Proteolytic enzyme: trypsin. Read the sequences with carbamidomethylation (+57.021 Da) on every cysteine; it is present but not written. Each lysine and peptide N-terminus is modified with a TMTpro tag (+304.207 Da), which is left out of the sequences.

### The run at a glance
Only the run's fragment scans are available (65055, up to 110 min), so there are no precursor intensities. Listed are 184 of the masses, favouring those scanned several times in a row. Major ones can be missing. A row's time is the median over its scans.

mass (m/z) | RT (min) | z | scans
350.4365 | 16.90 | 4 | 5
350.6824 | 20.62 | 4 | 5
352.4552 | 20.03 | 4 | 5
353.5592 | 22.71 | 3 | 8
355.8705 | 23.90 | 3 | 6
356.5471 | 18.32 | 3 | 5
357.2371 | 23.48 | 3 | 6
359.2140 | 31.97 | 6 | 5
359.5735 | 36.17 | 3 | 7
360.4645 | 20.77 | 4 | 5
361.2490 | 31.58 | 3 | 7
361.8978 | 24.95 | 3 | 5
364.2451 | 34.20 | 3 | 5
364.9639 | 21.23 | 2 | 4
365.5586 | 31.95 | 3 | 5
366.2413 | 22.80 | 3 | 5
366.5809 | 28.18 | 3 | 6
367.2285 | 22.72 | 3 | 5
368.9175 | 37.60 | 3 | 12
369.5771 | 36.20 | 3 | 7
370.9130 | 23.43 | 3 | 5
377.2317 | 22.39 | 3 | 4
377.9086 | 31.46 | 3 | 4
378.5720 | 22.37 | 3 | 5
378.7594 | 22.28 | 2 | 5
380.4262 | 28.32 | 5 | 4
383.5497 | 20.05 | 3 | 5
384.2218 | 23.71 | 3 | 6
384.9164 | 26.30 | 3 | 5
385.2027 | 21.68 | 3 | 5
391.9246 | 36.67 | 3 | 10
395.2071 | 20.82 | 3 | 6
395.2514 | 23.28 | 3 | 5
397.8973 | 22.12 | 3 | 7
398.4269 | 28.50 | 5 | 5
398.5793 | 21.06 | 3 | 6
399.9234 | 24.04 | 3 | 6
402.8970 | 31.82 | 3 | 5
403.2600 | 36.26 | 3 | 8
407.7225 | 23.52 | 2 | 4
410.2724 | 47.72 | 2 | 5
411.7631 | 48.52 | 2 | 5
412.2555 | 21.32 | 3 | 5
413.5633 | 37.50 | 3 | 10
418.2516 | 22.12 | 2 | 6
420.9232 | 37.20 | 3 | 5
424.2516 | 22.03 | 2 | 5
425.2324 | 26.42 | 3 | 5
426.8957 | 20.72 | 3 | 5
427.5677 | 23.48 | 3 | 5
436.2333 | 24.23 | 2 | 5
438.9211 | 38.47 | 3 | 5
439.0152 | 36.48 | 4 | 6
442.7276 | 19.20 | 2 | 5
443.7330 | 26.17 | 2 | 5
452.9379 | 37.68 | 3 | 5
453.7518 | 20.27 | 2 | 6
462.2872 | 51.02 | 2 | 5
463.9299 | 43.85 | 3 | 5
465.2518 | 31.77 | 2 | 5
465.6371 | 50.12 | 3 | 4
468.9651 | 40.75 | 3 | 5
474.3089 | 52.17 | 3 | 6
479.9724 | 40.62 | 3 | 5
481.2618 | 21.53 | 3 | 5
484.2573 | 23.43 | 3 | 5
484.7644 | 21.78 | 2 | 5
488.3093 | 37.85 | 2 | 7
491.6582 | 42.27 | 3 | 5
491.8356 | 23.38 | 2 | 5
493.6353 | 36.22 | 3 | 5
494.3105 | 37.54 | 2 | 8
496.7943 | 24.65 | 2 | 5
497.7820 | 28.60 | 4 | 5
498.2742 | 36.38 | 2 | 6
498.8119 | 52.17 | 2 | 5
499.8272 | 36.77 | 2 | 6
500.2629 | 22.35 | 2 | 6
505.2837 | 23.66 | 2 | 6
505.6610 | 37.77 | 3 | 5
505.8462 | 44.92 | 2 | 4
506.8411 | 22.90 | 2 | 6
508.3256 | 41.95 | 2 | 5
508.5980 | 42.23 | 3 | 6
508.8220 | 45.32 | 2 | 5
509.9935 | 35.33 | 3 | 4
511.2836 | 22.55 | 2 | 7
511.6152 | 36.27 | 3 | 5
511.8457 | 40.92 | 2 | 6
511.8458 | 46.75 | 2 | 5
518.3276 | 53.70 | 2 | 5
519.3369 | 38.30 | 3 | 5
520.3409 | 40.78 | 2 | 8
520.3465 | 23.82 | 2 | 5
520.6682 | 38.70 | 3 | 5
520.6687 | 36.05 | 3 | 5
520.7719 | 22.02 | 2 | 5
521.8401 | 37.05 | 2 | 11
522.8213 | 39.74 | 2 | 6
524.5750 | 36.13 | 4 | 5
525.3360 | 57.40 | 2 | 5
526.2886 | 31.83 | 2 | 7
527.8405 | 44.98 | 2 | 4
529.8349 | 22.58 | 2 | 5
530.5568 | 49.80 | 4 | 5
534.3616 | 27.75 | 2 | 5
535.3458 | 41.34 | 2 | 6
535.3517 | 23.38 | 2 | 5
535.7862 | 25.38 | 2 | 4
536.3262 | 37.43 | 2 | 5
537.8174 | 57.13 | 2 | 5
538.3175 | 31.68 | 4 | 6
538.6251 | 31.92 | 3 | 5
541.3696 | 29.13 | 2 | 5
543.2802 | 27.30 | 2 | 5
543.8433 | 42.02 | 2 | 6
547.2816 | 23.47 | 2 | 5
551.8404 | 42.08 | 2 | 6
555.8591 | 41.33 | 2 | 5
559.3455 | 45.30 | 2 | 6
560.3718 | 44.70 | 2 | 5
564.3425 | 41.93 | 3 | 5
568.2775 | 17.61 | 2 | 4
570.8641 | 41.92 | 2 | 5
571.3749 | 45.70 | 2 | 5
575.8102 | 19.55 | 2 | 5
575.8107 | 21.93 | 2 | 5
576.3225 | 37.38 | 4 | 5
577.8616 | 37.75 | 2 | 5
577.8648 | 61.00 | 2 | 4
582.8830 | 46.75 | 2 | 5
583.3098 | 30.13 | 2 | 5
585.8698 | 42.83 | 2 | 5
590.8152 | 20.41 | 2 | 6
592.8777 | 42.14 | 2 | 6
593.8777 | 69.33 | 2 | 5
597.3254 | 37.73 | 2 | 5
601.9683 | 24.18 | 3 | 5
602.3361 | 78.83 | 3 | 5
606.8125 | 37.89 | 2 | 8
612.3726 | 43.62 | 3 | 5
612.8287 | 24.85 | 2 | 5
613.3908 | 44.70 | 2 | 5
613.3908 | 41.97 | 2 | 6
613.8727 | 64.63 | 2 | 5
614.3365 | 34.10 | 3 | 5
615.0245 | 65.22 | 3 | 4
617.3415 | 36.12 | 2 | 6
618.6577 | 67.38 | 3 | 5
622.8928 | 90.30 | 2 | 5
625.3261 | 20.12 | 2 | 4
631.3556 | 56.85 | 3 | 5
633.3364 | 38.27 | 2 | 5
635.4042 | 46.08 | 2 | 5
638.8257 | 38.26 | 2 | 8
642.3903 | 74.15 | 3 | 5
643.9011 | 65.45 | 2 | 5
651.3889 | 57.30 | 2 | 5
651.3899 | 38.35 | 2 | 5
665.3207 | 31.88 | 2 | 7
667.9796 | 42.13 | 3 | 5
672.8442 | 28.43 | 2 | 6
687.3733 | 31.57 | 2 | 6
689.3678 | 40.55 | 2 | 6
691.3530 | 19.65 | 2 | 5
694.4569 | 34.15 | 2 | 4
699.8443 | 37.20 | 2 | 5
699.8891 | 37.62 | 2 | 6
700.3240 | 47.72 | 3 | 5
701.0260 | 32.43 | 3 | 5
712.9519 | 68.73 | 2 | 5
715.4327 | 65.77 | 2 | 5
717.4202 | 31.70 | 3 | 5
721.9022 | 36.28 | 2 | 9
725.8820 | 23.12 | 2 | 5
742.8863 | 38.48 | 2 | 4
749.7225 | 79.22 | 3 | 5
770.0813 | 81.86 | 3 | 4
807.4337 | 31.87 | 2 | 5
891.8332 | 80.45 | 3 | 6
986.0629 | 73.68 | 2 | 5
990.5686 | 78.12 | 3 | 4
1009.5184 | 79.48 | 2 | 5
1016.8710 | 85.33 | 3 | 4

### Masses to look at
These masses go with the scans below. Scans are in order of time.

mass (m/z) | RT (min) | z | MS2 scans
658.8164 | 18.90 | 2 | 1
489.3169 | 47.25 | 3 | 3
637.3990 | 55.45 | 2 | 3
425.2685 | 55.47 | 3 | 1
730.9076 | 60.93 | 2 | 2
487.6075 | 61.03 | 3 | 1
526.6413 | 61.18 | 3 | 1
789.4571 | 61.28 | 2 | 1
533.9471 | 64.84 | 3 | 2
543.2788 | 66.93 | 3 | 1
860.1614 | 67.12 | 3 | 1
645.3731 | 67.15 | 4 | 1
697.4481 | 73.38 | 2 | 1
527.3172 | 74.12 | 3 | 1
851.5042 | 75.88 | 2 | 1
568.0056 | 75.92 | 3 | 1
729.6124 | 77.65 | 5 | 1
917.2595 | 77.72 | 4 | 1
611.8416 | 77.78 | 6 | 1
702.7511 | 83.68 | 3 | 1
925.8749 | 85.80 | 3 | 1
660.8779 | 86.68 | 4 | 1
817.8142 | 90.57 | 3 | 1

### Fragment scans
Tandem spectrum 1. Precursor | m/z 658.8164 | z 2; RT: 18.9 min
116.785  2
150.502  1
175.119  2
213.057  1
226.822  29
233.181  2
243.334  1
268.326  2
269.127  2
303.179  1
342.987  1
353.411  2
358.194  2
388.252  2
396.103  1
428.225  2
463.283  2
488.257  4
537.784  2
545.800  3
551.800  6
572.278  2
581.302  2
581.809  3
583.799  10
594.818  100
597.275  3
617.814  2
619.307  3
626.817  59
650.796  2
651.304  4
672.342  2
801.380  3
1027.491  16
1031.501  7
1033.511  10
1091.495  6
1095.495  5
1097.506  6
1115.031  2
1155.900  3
Assigned peaks:
y1 +R 175.12
y2 +Q 303.18
y4 +NA 488.26
b2 +M(ox)E 581.30
y5-17 572.28
y6-64 672.34
y7-64 801.38
p-64^2 626.82
Proposed sequence: M(ox)EM(ox)TNAQR, probable

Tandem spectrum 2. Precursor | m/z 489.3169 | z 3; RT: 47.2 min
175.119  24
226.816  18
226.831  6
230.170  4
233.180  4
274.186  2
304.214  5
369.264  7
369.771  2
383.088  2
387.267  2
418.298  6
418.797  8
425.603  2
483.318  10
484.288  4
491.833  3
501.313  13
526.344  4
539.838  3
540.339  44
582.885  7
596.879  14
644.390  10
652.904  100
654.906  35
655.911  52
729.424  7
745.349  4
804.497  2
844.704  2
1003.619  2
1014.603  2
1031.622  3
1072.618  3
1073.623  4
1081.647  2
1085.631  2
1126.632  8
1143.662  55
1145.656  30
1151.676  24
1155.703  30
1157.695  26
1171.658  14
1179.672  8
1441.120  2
Assigned peaks:
y1 +R 175.12
y2 +V 274.19
y3 +I 387.27
y4 +N 501.31
y6 +VE 729.42
b1^2 +K 369.26
b2^2 +V 418.80
b3^2 +E 483.32
b4^2 +N 540.34
b5^2 +I 596.88
y4-17 484.29
Proposed sequence: KVENIVR, secure

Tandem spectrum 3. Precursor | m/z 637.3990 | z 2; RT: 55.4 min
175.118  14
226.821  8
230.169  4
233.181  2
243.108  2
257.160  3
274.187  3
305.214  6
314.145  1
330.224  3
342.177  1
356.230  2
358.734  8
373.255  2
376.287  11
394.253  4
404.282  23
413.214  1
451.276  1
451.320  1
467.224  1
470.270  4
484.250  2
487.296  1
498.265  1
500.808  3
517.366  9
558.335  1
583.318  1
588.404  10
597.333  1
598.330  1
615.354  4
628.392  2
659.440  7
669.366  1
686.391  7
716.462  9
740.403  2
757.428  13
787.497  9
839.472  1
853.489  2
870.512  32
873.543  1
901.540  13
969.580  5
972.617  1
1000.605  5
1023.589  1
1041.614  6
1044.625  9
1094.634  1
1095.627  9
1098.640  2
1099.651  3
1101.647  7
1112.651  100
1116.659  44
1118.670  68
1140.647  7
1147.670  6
Assigned peaks:
y1 +R 175.12
y2 +V 274.19
y3 +V 373.26
y4 +N 487.30
y5 +A 558.34
y6 +G 615.35
y7 +A 686.39
y8 +A 757.43
y9 +I 870.51
b1 +V 404.28
b2 +I 517.37
b3 +A 588.40
b4 +A 659.44
b5 +G 716.46
b6 +A 787.50
b7 +N 901.54
b8 +V 1000.61
y2-17 257.16
y3-17 356.23
y4-17 470.27
y6-17 598.33
y7-17 669.37
y8-17 740.40
y9-17 853.49
a1 376.29
a7 873.54
a8 972.62
p-18^2 628.39
int. GAN 243.11
int. AGAN 314.15
int. GANV 342.18
tag ion 305.21
Proposed sequence: VIAAGANVVR, secure

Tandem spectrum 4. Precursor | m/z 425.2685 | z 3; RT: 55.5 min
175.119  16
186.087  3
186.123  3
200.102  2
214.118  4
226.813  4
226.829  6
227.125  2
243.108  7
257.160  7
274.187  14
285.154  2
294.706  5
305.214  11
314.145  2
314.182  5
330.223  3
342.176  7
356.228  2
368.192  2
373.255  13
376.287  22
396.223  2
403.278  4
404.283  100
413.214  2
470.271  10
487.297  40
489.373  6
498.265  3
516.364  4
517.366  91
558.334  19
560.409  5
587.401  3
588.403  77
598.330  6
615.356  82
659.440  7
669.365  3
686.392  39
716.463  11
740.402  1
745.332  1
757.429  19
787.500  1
The same neutral mass as scan 3, in a different charge state and at about the same time. Shared peaks include scan 3's y1, y2, y3, y4, y5, y6, y7 and y8.
Assigned peaks:
y1 +R 175.12
y2 +V 274.19
y3 +V 373.26
y4 +N 487.30
y5 +A 558.33
y6 +G 615.36
y7 +A 686.39
y8 +A 757.43
b1 +V 404.28
b2 +I 517.37
b3 +A 588.40
b4 +A 659.44
b5 +G 716.46
b6 +A 787.50
y2-17 257.16
y3-17 356.23
y4-17 470.27
y6-17 598.33
y7-17 669.37
y8-17 740.40
a1 376.29
a2 489.37
a3 560.41
int. AN 186.09
int. NV-28 186.12
int. AAG 200.10
int. NV 214.12
int. GAN 243.11
int. ANV 285.15
int. AGAN 314.15
int. GANV 342.18
tag ion 305.21
Proposed sequence: VIAAGANVVR, secure

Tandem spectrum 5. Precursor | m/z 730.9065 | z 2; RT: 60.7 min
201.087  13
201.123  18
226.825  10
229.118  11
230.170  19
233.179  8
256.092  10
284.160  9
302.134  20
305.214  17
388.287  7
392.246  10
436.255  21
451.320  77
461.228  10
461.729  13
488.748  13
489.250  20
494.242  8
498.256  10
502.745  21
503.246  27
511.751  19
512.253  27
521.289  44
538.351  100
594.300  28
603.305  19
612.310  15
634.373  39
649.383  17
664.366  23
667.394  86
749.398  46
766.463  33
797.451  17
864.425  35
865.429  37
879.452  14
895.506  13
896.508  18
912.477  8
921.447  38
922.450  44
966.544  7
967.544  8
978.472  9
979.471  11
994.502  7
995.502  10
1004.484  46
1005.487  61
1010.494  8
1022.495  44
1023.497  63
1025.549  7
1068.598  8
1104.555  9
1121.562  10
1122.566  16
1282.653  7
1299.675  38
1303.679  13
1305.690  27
Assigned peaks:
y1 +K 451.32
y4 +TNM 797.45
y5 +D 912.48
b1 +M 436.26
b3 +LD 664.37
b5 +TN 879.45
b6 +M 1010.49
tag ion 305.21
Proposed sequence: MLDTNMK, probable

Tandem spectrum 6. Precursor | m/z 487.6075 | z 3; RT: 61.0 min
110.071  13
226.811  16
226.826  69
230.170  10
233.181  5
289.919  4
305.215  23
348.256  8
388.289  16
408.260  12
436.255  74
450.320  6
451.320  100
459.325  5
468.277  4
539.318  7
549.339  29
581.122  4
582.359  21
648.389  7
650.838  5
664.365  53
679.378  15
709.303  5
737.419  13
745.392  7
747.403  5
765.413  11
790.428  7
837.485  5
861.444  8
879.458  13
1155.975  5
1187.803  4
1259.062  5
The same neutral mass as scan 5, at another charge and at about the same time. The peaks in common include that scan's b1, b3, b5 and y1.
Assigned peaks:
y1 +K 451.32
y2 +M 582.36
b1 +M 436.26
b2 +L 549.34
b3 +D 664.37
b4 +T 765.41
b5 +N 879.46
y3-17 679.38
b4-18 747.40
b5-18 861.44
a1 408.26
a4 737.42
tag ion 305.22
Proposed sequence: MLDTNMK, secure

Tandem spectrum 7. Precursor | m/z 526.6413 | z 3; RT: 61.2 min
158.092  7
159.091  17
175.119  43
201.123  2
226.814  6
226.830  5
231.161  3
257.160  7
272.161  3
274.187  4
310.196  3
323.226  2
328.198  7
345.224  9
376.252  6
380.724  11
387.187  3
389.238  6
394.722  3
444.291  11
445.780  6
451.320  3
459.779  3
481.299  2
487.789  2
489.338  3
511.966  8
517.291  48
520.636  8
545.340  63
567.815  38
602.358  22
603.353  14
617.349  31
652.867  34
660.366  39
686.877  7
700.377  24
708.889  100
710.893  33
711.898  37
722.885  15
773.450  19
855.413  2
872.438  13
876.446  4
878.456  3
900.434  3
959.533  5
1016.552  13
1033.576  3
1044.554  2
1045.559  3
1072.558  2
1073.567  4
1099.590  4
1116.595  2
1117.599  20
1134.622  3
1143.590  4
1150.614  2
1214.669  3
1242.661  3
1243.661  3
Assigned peaks:
y1 +R 175.12
y2 +V 274.19
y3 +A 345.22
y4 +V 444.29
y5 +T 545.34
y6 +D 660.37
y7 +L 773.45
y8 +W 959.53
y9 +G 1016.55
y10 +T 1117.60
b1^2 +R 231.16
b3^2 +TG 310.20
b5^2 +WL 459.78
b6 +D 1033.58
b6^2 517.29
b7 +T 1134.62
b7^2 567.82
b8^2 +V 617.35
b9^2 +A 652.87
y1-17 158.09
y2-17 257.16
y3-17 328.20
y10-18 1099.59
b3-17 602.36
b4-17^2 394.72
p-18^3 520.64
int. TV 201.12
int. TVA 272.16
int. DTVA 387.19
immonium W 159.09
Proposed sequence: RTGWLDTVAVR, secure

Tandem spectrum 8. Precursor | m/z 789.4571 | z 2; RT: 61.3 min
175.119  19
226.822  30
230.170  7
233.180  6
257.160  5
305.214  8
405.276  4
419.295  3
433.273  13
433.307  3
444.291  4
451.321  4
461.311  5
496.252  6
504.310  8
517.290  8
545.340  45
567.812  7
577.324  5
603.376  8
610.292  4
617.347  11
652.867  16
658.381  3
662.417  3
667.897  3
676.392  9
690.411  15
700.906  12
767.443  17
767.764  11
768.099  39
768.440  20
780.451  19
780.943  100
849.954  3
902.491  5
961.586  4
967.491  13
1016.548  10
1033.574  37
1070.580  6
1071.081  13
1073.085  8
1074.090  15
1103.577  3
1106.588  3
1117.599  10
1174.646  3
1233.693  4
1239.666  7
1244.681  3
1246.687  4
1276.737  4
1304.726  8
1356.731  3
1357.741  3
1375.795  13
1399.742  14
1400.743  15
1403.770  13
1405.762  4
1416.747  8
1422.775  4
Same neutral mass as scan 7, at another charge and at about the same time. Shared peaks include that scan's b7^2, b8^2, b9^2, y1, y4, y5, y9 and y10.
Assigned peaks:
y1 +R 175.12
y4 +VAV 444.29
y5 +T 545.34
y9 1016.55
y10 +T 1117.60
b1 +R 461.31
b6 1033.57
b6^2 517.29
b7^2 +T 567.81
b8 +V 1233.69
b8^2 617.35
b9 +A 1304.73
b9^2 652.87
y2-17 257.16
a9 1276.74
p-18^2 780.45
p-17^2 780.94
tag ion 305.21
Proposed sequence: RTGWLDTVAVR, secure
Probable second peptide in the scan: QAVTM(ox)DKPFLNAYSR [z=3] - y4 496.25, b2 504.31, b3 603.38, y5 610.29, y8 967.49

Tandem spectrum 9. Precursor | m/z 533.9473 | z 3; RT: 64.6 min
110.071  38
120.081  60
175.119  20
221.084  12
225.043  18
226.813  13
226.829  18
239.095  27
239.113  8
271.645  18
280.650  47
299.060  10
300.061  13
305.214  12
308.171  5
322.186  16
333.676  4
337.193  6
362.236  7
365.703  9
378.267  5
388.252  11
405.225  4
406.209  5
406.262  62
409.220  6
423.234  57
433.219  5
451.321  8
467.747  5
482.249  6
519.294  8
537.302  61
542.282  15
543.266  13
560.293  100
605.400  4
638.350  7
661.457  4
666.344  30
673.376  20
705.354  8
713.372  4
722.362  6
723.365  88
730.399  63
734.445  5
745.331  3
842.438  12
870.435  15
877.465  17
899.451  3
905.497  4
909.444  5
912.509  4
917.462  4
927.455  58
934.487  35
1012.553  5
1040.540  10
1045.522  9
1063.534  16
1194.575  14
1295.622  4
Assigned peaks:
y1 +R 175.12
y2 +F 322.19
y3 +T 423.23
y4 +H 560.29
y4^2 280.65
y5 +I 673.38
y5^2 337.19
y6 +G 730.40
y6^2 365.70
y7 +F 877.47
y8 +G 934.49
y8^2 467.75
y9 +E 1063.53
y10 +M 1194.58
b1 +T 406.26
b2 +M 537.30
b3 +E 666.34
b4 +G 723.37
b5 +F 870.44
b6 +G 927.46
b7 +I 1040.54
y3-18 405.23
y3-17 406.21
y4-18 542.28
y4-17 543.27
y4-18^2 271.65
y8-17 917.46
y9-18 1045.52
b2-18 519.29
b4-18 705.35
b6-18 909.44
a1 378.27
a3 638.35
a5 842.44
int. HT 239.11
int. GIH 308.17
int. GIHT 409.22
immonium H 110.07
immonium F 120.08
tag ion 305.21
Proposed sequence: TMEGFGIHTFR, secure

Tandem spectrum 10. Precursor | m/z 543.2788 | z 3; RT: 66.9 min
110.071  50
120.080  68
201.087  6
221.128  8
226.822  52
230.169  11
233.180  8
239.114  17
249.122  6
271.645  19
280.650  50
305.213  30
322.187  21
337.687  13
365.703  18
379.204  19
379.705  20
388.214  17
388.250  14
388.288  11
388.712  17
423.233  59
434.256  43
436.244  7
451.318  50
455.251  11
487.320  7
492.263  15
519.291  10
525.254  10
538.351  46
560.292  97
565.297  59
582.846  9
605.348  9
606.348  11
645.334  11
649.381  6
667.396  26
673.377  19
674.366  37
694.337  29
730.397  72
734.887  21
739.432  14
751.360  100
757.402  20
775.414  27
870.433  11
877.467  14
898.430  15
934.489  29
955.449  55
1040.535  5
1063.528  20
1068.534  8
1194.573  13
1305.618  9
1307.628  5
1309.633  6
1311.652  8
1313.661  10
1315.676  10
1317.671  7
Against scan 9, the neutral mass is about 27.99 Da heavier. Shared peaks include that scan's y4^2, y5, y6, y6^2, y7, y8, y9 and y10. Moved by the same mass: scan 9's b1 to 434.26, b2 to 565.30, b3 to 694.34, b4 to 751.36, b5 to 898.43.
Assigned peaks:
y2 +FR 322.19
y3 +T 423.23
y4 +H 560.29
y4^2 280.65
y5 +I 673.38
y6 +G 730.40
y6^2 365.70
y7 +F 877.47
y8 +G 934.49
y9 +E 1063.53
y10 +M 1194.57
b1 +T(fo) 434.26
b2 +M 565.30
b3 +E 694.34
b4 +G 751.36
b5 +F 898.43
b6 +G 955.45
b7 +I 1068.53
y4-18^2 271.65
a5 870.43
a7 1040.54
int. TF-28 221.13
int. HT 239.11
int. TF 249.12
immonium H 110.07
immonium F 120.08
tag ion 305.21
Proposed sequence: T(fo)MEGFGIHTFR, probable

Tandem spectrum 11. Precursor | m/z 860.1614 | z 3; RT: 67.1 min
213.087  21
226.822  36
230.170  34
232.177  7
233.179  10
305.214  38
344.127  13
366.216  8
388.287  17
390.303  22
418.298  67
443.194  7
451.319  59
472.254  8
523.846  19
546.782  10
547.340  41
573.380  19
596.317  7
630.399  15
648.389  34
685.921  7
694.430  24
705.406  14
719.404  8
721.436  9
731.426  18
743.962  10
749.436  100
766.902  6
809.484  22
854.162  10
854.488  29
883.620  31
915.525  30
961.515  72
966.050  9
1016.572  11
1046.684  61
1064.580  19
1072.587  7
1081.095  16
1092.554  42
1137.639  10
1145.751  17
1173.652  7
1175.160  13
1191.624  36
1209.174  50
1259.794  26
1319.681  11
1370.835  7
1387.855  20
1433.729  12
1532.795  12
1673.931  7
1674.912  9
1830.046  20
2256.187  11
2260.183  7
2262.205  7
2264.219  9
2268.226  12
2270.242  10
Assigned peaks:
y1 +K 451.32
y2 +K 883.62
y3 +Y 1046.68
y3^2 523.85
y4 +V 1145.75
y4^2 573.38
y5 +N 1259.79
y5^2 630.40
y6 +Q 1387.86
y6^2 694.43
y7^2 +V 743.96
y8^2 +M 809.48
y10 +PD 1830.05
y10^2 915.53
y11^2 +T 966.05
y12^2 +T 1016.57
y13^2 +E 1081.10
b1 +I 418.30
b2 +E 547.34
b3 +T 648.39
b4 +T 749.44
b6 +PD 961.52
b7 +M 1092.55
b8 +V 1191.62
b9 +Q 1319.68
b10 +N 1433.73
b11 +V 1532.80
b13^2 +YK 1064.58
y6-17 1370.84
y6-17^2 685.92
y13-17^2 1072.59
b4-18 731.43
a1 390.30
a4 721.44
p-18^3 854.16
p-17^3 854.49
int. PD 213.09
int. PDM 344.13
int. PDMV 443.19
tag ion 305.21
Proposed sequence: IETTPDMVQNVYKK, secure

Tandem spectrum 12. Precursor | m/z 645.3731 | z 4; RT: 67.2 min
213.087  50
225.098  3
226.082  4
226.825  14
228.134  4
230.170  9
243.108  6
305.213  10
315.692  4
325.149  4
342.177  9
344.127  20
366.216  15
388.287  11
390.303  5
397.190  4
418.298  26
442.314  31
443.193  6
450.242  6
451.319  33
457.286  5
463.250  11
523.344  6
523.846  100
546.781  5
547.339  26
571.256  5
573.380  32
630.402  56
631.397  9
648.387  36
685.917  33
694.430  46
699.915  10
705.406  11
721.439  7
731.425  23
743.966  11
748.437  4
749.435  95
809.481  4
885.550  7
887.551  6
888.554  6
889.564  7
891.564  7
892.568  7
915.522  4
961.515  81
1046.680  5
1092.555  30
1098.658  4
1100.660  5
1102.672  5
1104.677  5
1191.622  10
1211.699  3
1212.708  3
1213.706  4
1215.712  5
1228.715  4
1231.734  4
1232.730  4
The same neutral mass as scan 11, in a different charge state and at about the same time. The peaks in common include scan 11's y3, y3^2, y4^2, y5^2, y6^2, y7^2, y8^2 and y10^2.
Assigned peaks:
y1 +K 451.32
y2^2 +K 442.31
y3 +Y 1046.68
y3^2 523.85
y4^2 +V 573.38
y5^2 +N 630.40
y6^2 +Q 694.43
y7^2 +V 743.97
y8^2 +M 809.48
y10^2 +PD 915.52
b1 +I 418.30
b2 +E 547.34
b3 +T 648.39
b4 +T 749.44
b6 +PD 961.52
b7 +M 1092.56
b8 +V 1191.62
y6-17^2 685.92
b4-18 731.43
a1 390.30
a4 721.44
int. PD 213.09
int. VQ 228.13
int. QN 243.11
int. VQN 342.18
int. PDM 344.13
int. PDMV 443.19
int. PDMVQ 571.26
tag ion 305.21
Proposed sequence: IETTPDMVQNVYKK, secure

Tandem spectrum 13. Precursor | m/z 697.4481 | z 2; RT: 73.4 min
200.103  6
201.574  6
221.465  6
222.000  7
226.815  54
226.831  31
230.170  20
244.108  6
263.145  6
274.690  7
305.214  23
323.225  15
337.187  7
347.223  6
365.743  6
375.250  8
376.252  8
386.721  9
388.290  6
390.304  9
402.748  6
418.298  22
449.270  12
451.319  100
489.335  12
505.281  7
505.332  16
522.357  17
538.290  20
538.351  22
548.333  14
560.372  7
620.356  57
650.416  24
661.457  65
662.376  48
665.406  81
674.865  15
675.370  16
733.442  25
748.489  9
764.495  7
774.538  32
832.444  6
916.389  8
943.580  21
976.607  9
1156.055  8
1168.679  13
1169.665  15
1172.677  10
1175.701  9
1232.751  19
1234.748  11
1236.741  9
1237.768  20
Assigned peaks:
y1 +K 451.32
y3 +PL 661.46
y4 +L 774.54
y6 +SD 976.61
b1 +I 418.30
b2 +S 505.33
b3 +D 620.36
b4 +L 733.44
b6 +PL 943.58
a1 390.30
tag ion 305.21
Proposed sequence: ISDLPLK, outside chance; alternatively ISDLPIK, outside chance

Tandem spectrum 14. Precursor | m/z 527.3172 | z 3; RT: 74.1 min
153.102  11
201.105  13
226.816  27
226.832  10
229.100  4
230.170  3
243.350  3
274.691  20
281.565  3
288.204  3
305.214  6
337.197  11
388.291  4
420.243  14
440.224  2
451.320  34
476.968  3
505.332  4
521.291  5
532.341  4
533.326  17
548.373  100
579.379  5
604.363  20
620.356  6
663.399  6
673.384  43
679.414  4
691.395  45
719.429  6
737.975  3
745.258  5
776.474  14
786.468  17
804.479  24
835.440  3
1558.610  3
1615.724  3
Assigned peaks:
y1 +K 451.32
y2 +P 548.37
y2^2 274.69
y3 +M 679.41
y4 +P 776.47
b1 +D 420.24
b2 +L 533.33
b3 +A 604.36
b4 +S 691.40
b5 +L 804.48
b4-18 673.38
b5-18 786.47
a2 505.33
a4 663.40
int. PM-28 201.11
int. PM 229.10
tag ion 305.21
Proposed sequence: DLASLPMPK, secure

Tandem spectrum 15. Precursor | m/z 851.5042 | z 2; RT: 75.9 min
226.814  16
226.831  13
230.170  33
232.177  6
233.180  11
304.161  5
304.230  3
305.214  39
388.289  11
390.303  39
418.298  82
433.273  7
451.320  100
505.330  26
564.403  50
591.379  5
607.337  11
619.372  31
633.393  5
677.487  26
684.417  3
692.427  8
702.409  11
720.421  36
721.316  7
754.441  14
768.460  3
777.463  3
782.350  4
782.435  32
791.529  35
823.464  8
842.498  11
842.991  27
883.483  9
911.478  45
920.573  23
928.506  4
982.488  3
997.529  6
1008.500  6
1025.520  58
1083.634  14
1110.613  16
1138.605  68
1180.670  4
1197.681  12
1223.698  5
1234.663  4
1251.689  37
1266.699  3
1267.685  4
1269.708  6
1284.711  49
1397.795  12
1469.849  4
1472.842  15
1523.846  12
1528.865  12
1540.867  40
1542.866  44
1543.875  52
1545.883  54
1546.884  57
Assigned peaks:
y1 +K 451.32
y2 +L 564.40
y3 +L 677.49
y4 +N 791.53
y5 +E 920.57
y6 +Y 1083.63
y7 +N 1197.68
y8 +S 1284.71
b1 +I 418.30
b2 +S 505.33
b3 +N 619.37
b4 +Y 782.44
b5 +E 911.48
b6 +N 1025.52
b7 +L 1138.61
b8 +L 1251.69
y8-18 1266.70
y8-17 1267.69
b6-17 1008.50
b8-17 1234.66
a1 390.30
a3 591.38
a4 754.44
a5 883.48
a6 997.53
a7 1110.61
a8 1223.70
p-18^2 842.50
p-17^2 842.99
tag ion 305.21
Proposed sequence: ISNYENLLK, secure

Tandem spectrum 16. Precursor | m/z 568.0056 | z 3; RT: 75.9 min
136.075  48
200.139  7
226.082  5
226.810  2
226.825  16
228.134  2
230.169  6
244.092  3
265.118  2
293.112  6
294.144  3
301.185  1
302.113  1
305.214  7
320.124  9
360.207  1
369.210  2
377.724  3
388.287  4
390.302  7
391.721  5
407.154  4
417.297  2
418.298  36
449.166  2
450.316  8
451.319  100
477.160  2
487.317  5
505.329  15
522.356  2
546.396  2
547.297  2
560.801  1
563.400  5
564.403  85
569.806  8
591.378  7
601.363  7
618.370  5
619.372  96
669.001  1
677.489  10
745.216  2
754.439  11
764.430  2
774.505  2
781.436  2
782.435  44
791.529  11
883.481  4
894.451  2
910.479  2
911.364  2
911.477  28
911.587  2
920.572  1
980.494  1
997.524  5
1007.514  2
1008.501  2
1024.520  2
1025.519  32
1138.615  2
The same neutral mass as scan 15, at another charge and at about the same time. Recurring here: scan 15's b4, b5, b6, y1, y2, y3, y4 and y5.
Assigned peaks:
y1 +K 451.32
y2 +L 564.40
y3 +L 677.49
y4 +N 791.53
y5 +E 920.57
b1 +I 418.30
b2 +S 505.33
b3 +N 619.37
b4 +Y 782.44
b5 +E 911.48
b6 +N 1025.52
y2-18 546.40
y4-17 774.51
b2-18 487.32
b3-18 601.36
b4-18 764.43
b5-17 894.45
b6-18 1007.51
b6-17 1008.50
a1 390.30
a3 591.38
a4 754.44
a5 883.48
a6 997.52
int. NL-28 200.14
int. EN-18 226.08
int. NL 228.13
int. EN 244.09
int. YE-28 265.12
int. YE 293.11
int. NYE 407.15
immonium Y 136.08
tag ion 305.21
Proposed sequence: ISNYENLLK, secure

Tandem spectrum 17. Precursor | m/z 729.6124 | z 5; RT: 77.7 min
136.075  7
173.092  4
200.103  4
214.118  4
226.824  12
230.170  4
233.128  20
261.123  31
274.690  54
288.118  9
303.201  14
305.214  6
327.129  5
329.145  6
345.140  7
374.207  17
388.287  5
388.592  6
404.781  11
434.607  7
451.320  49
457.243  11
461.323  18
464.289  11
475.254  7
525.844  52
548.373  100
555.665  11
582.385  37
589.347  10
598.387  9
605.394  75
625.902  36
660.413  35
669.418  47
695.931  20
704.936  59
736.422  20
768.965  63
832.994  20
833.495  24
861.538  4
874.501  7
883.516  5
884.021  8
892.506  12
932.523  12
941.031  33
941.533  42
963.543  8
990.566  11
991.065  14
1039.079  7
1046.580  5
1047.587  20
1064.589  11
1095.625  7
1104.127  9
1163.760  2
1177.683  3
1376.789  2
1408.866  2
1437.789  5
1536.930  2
Assigned peaks:
y1 +K 451.32
y2 +P 548.37
y2^2 274.69
y3 +G 605.39
y3^2 303.20
y6 +DAT 892.51
y7 +A 963.54
y8 +T 1064.59
y9 +I 1177.68
y9^2 589.35
y11 +PY 1437.79
b2^2 +AK 404.78
b3^2 +I 461.32
b4^2 +E 525.84
b5 +L 1163.76
b5^2 582.39
b6^2 +S 625.90
b7^2 +S 669.42
b8 +A 1408.87
b8^2 704.94
b9 +Q 1536.93
b9^2 768.97
b10^2 +Q 832.99
b11^2 +T 883.52
b12^2 +D 941.03
b13^2 +V 990.57
b14^2 +N 1047.59
b15^2 +L 1104.13
y6-18 874.50
y8-18 1046.58
b7-18^2 660.41
b8-18^2 695.93
b12-17^2 932.52
b14-17^2 1039.08
b15-17^2 1095.63
int. TA 173.09
int. AQ 200.10
int. VN 214.12
int. PY-28 233.13
int. PY 261.12
int. TAD 288.12
int. QTD-18 327.13
int. DVN 329.15
int. QTD 345.14
int. LPY 374.21
int. PYIT 475.25
immonium Y 136.08
tag ion 305.21
b10^2+i 833.50
b11^2+i 884.02
b12^2+i 941.53
b13^2+i 991.07
Proposed sequence: AKIELSSAQQTDVNLPYITADATGPK, secure

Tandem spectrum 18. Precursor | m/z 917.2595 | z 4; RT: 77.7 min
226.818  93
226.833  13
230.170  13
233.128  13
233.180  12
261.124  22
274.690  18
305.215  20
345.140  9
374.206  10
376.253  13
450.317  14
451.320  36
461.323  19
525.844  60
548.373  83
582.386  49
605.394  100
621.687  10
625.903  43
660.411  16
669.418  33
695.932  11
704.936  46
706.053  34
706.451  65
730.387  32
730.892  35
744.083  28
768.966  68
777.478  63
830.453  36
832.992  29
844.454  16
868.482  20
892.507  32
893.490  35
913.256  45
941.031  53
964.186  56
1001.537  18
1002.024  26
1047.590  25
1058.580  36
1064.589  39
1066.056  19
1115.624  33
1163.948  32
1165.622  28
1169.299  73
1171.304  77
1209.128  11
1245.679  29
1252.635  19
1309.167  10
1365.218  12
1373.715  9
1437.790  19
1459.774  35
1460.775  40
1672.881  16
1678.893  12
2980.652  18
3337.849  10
Assigned peaks: none made
Proposed sequence: not identified

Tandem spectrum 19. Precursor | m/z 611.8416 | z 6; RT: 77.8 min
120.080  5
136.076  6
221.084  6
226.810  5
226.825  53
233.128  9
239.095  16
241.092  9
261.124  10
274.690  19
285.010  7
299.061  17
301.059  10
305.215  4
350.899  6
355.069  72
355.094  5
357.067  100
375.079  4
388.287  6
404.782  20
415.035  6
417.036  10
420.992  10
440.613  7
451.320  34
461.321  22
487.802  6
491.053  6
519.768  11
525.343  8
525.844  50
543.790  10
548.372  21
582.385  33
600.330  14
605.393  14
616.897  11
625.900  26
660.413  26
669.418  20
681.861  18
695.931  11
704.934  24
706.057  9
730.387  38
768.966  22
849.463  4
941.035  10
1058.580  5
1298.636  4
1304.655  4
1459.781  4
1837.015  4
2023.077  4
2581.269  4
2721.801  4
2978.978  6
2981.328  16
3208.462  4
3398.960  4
Compared with scan 17, the neutral mass is about 21.98 Da heavier. Shared peaks include that scan's b7^2, b8^2, b9^2, b12^2, y1, y2, y2^2 and y3. Moved by the same mass, divided by the ion's charge: that scan's y9^2 to 600.33, y11 to 1459.78.
Assigned peaks:
y1 +K 451.32
y2 +P 548.37
y2^2 274.69
y3 +G 605.39
y8^2 543.79
y9^2 +I 600.33
y10^2 +Y 681.86
y11 +P 1459.78
y11^2 730.39
b2^2 +AK 404.78
b3^2 +I 461.32
b4^2 +E 525.84
b5^2 +L 582.39
b6^2 +S 625.90
b7^2 +S 669.42
b8^2 +A 704.93
b9^2 +Q 768.97
b12^2 +QTD 941.04
b6-18^2 616.90
b7-18^2 660.41
b8-18^2 695.93
int. PY-28 233.13
int. PY 261.12
immonium Y 136.08
tag ion 305.22
Proposed sequence: AKIELSSAQQTDVNLPYITADATGPK + a sodium ion in place of a proton (+21.982 Da) (site open), probable

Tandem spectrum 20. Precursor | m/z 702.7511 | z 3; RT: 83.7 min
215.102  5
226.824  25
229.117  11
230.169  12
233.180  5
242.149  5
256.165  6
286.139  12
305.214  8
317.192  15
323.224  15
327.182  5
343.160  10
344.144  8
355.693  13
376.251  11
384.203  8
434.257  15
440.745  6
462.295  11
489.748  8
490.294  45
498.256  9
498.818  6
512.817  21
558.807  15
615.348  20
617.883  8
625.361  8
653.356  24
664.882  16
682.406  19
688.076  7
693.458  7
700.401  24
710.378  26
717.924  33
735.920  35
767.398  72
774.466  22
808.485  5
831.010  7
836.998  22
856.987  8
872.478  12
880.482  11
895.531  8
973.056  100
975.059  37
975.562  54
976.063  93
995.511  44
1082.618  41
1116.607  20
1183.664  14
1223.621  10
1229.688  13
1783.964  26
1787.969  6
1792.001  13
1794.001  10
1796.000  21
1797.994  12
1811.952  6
Assigned peaks:
y3 +AAR 317.19
y8 872.48
y10 +PI 1082.62
y11 +T 1183.66
y12^2 +K 808.49
y13^2 +G 837.00
b1 +E 434.26
b3^2 +GK 462.30
b4^2 +T 512.82
b6^2 +PI 617.88
b7^2 +E 682.41
b8^2 +A 717.92
b9^2 +I 774.47
b10^2 +I 831.01
b11^2 +E 895.53
tag ion 305.21
Proposed sequence: EGKTPIEAIIEAAR, secure

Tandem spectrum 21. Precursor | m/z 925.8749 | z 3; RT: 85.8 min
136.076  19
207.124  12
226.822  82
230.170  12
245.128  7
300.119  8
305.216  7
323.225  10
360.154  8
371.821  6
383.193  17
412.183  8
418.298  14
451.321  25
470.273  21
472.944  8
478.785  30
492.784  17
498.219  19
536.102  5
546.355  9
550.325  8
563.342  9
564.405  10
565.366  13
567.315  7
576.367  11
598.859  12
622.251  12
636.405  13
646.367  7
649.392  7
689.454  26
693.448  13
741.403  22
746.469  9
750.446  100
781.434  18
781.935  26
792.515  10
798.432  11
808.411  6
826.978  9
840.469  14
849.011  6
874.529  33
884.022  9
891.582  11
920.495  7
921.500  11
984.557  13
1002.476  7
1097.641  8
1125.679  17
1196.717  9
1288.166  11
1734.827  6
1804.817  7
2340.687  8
Assigned peaks:
y1 +K 451.32
y2 +L 564.41
y3 +E 693.45
y4 +V 792.52
y5 +V 891.58
y7^2 +SL 546.36
b1 +L 418.30
b4 +SLQ 746.47
b5 +Q 874.53
tag ion 305.22
Proposed sequence: LSLQQPAGADLAQSSLVVELK, probable

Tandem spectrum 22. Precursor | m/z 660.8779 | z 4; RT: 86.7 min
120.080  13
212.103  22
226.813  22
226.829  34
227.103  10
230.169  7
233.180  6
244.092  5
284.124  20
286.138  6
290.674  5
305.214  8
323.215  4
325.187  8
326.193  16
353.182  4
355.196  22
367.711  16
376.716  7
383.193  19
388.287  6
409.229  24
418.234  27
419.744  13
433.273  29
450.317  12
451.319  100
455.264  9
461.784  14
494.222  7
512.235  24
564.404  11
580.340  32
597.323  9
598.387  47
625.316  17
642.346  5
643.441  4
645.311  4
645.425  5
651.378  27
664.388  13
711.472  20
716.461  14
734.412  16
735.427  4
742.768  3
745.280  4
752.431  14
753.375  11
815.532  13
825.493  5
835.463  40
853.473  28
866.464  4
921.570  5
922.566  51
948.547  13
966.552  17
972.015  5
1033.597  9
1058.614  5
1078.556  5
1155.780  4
Assigned peaks:
y1 +K 451.32
y2 +F 598.39
y3 +L 711.47
y5 +PN 922.57
y5^2 461.78
b1 +Q 433.27
b2 +F 580.34
b3 +A 651.38
b4 +T 752.43
b5 +T 853.47
b6 +L 966.55
y6-17 1033.60
b4-18 734.41
b5-18 835.46
b6-18 948.55
int. PN 212.10
int. PE 227.10
int. PEG 284.12
int. EGV 286.14
int. PNL 325.19
int. PEGV 383.19
int. PEGVE 512.24
int. PEGVEL 625.32
immonium F 120.08
tag ion 305.21
Proposed sequence: QFATTLPEGVELQPNLFK, secure

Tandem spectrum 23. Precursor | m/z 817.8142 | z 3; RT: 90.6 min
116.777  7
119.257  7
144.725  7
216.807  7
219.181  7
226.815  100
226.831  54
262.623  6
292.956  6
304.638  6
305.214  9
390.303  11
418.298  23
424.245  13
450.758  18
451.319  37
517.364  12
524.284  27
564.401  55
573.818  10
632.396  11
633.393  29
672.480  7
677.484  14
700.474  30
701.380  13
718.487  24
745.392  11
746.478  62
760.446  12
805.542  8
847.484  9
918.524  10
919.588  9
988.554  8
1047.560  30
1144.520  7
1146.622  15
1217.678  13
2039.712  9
Assigned peaks:
y1 +K 451.32
y2 +L 564.40
y3 +I 677.48
y4 +Q 805.54
y5 +N 919.59
b2 +VI 517.36
b4 +NE 760.45
b5 +S 847.48
b6 +A 918.52
b7 +E 1047.56
b8 +V 1146.62
b9 +A 1217.68
tag ion 305.21
Proposed sequence: VINESAEVATTLNQILK, secure

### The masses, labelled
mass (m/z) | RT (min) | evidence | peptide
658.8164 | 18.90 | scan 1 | M(ox)EM(ox)TNAQR
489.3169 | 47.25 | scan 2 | KVENIVR
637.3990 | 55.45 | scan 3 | VIAAGANVVR
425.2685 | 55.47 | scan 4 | VIAAGANVVR
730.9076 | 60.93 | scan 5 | MLDTNMK
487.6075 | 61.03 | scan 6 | MLDTNMK
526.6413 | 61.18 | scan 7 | RTGWLDTVAVR
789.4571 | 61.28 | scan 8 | RTGWLDTVAVR
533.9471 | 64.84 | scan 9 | TMEGFGIHTFR
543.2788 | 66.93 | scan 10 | T(fo)MEGFGIHTFR
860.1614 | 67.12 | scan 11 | IETTPDMVQNVYKK
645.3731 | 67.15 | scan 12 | IETTPDMVQNVYKK
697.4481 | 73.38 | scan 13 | ISDLPLK (only a guess)
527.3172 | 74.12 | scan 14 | DLASLPMPK
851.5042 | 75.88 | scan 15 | ISNYENLLK
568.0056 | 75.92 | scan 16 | ISNYENLLK
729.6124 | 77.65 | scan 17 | AKIELSSAQQTDVNLPYITADATGPK
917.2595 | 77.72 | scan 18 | no label
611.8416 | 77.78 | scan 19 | AKIELSSAQQTDVNLPYITADATGPK + a sodium ion in place of a proton (+21.982 Da) (site open)
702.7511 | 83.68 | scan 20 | EGKTPIEAIIEAAR
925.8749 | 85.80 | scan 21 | LSLQQPAGADLAQSSLVVELK
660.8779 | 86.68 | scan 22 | QFATTLPEGVELQPNLFK
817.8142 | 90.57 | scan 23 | VINESAEVATTLNQILK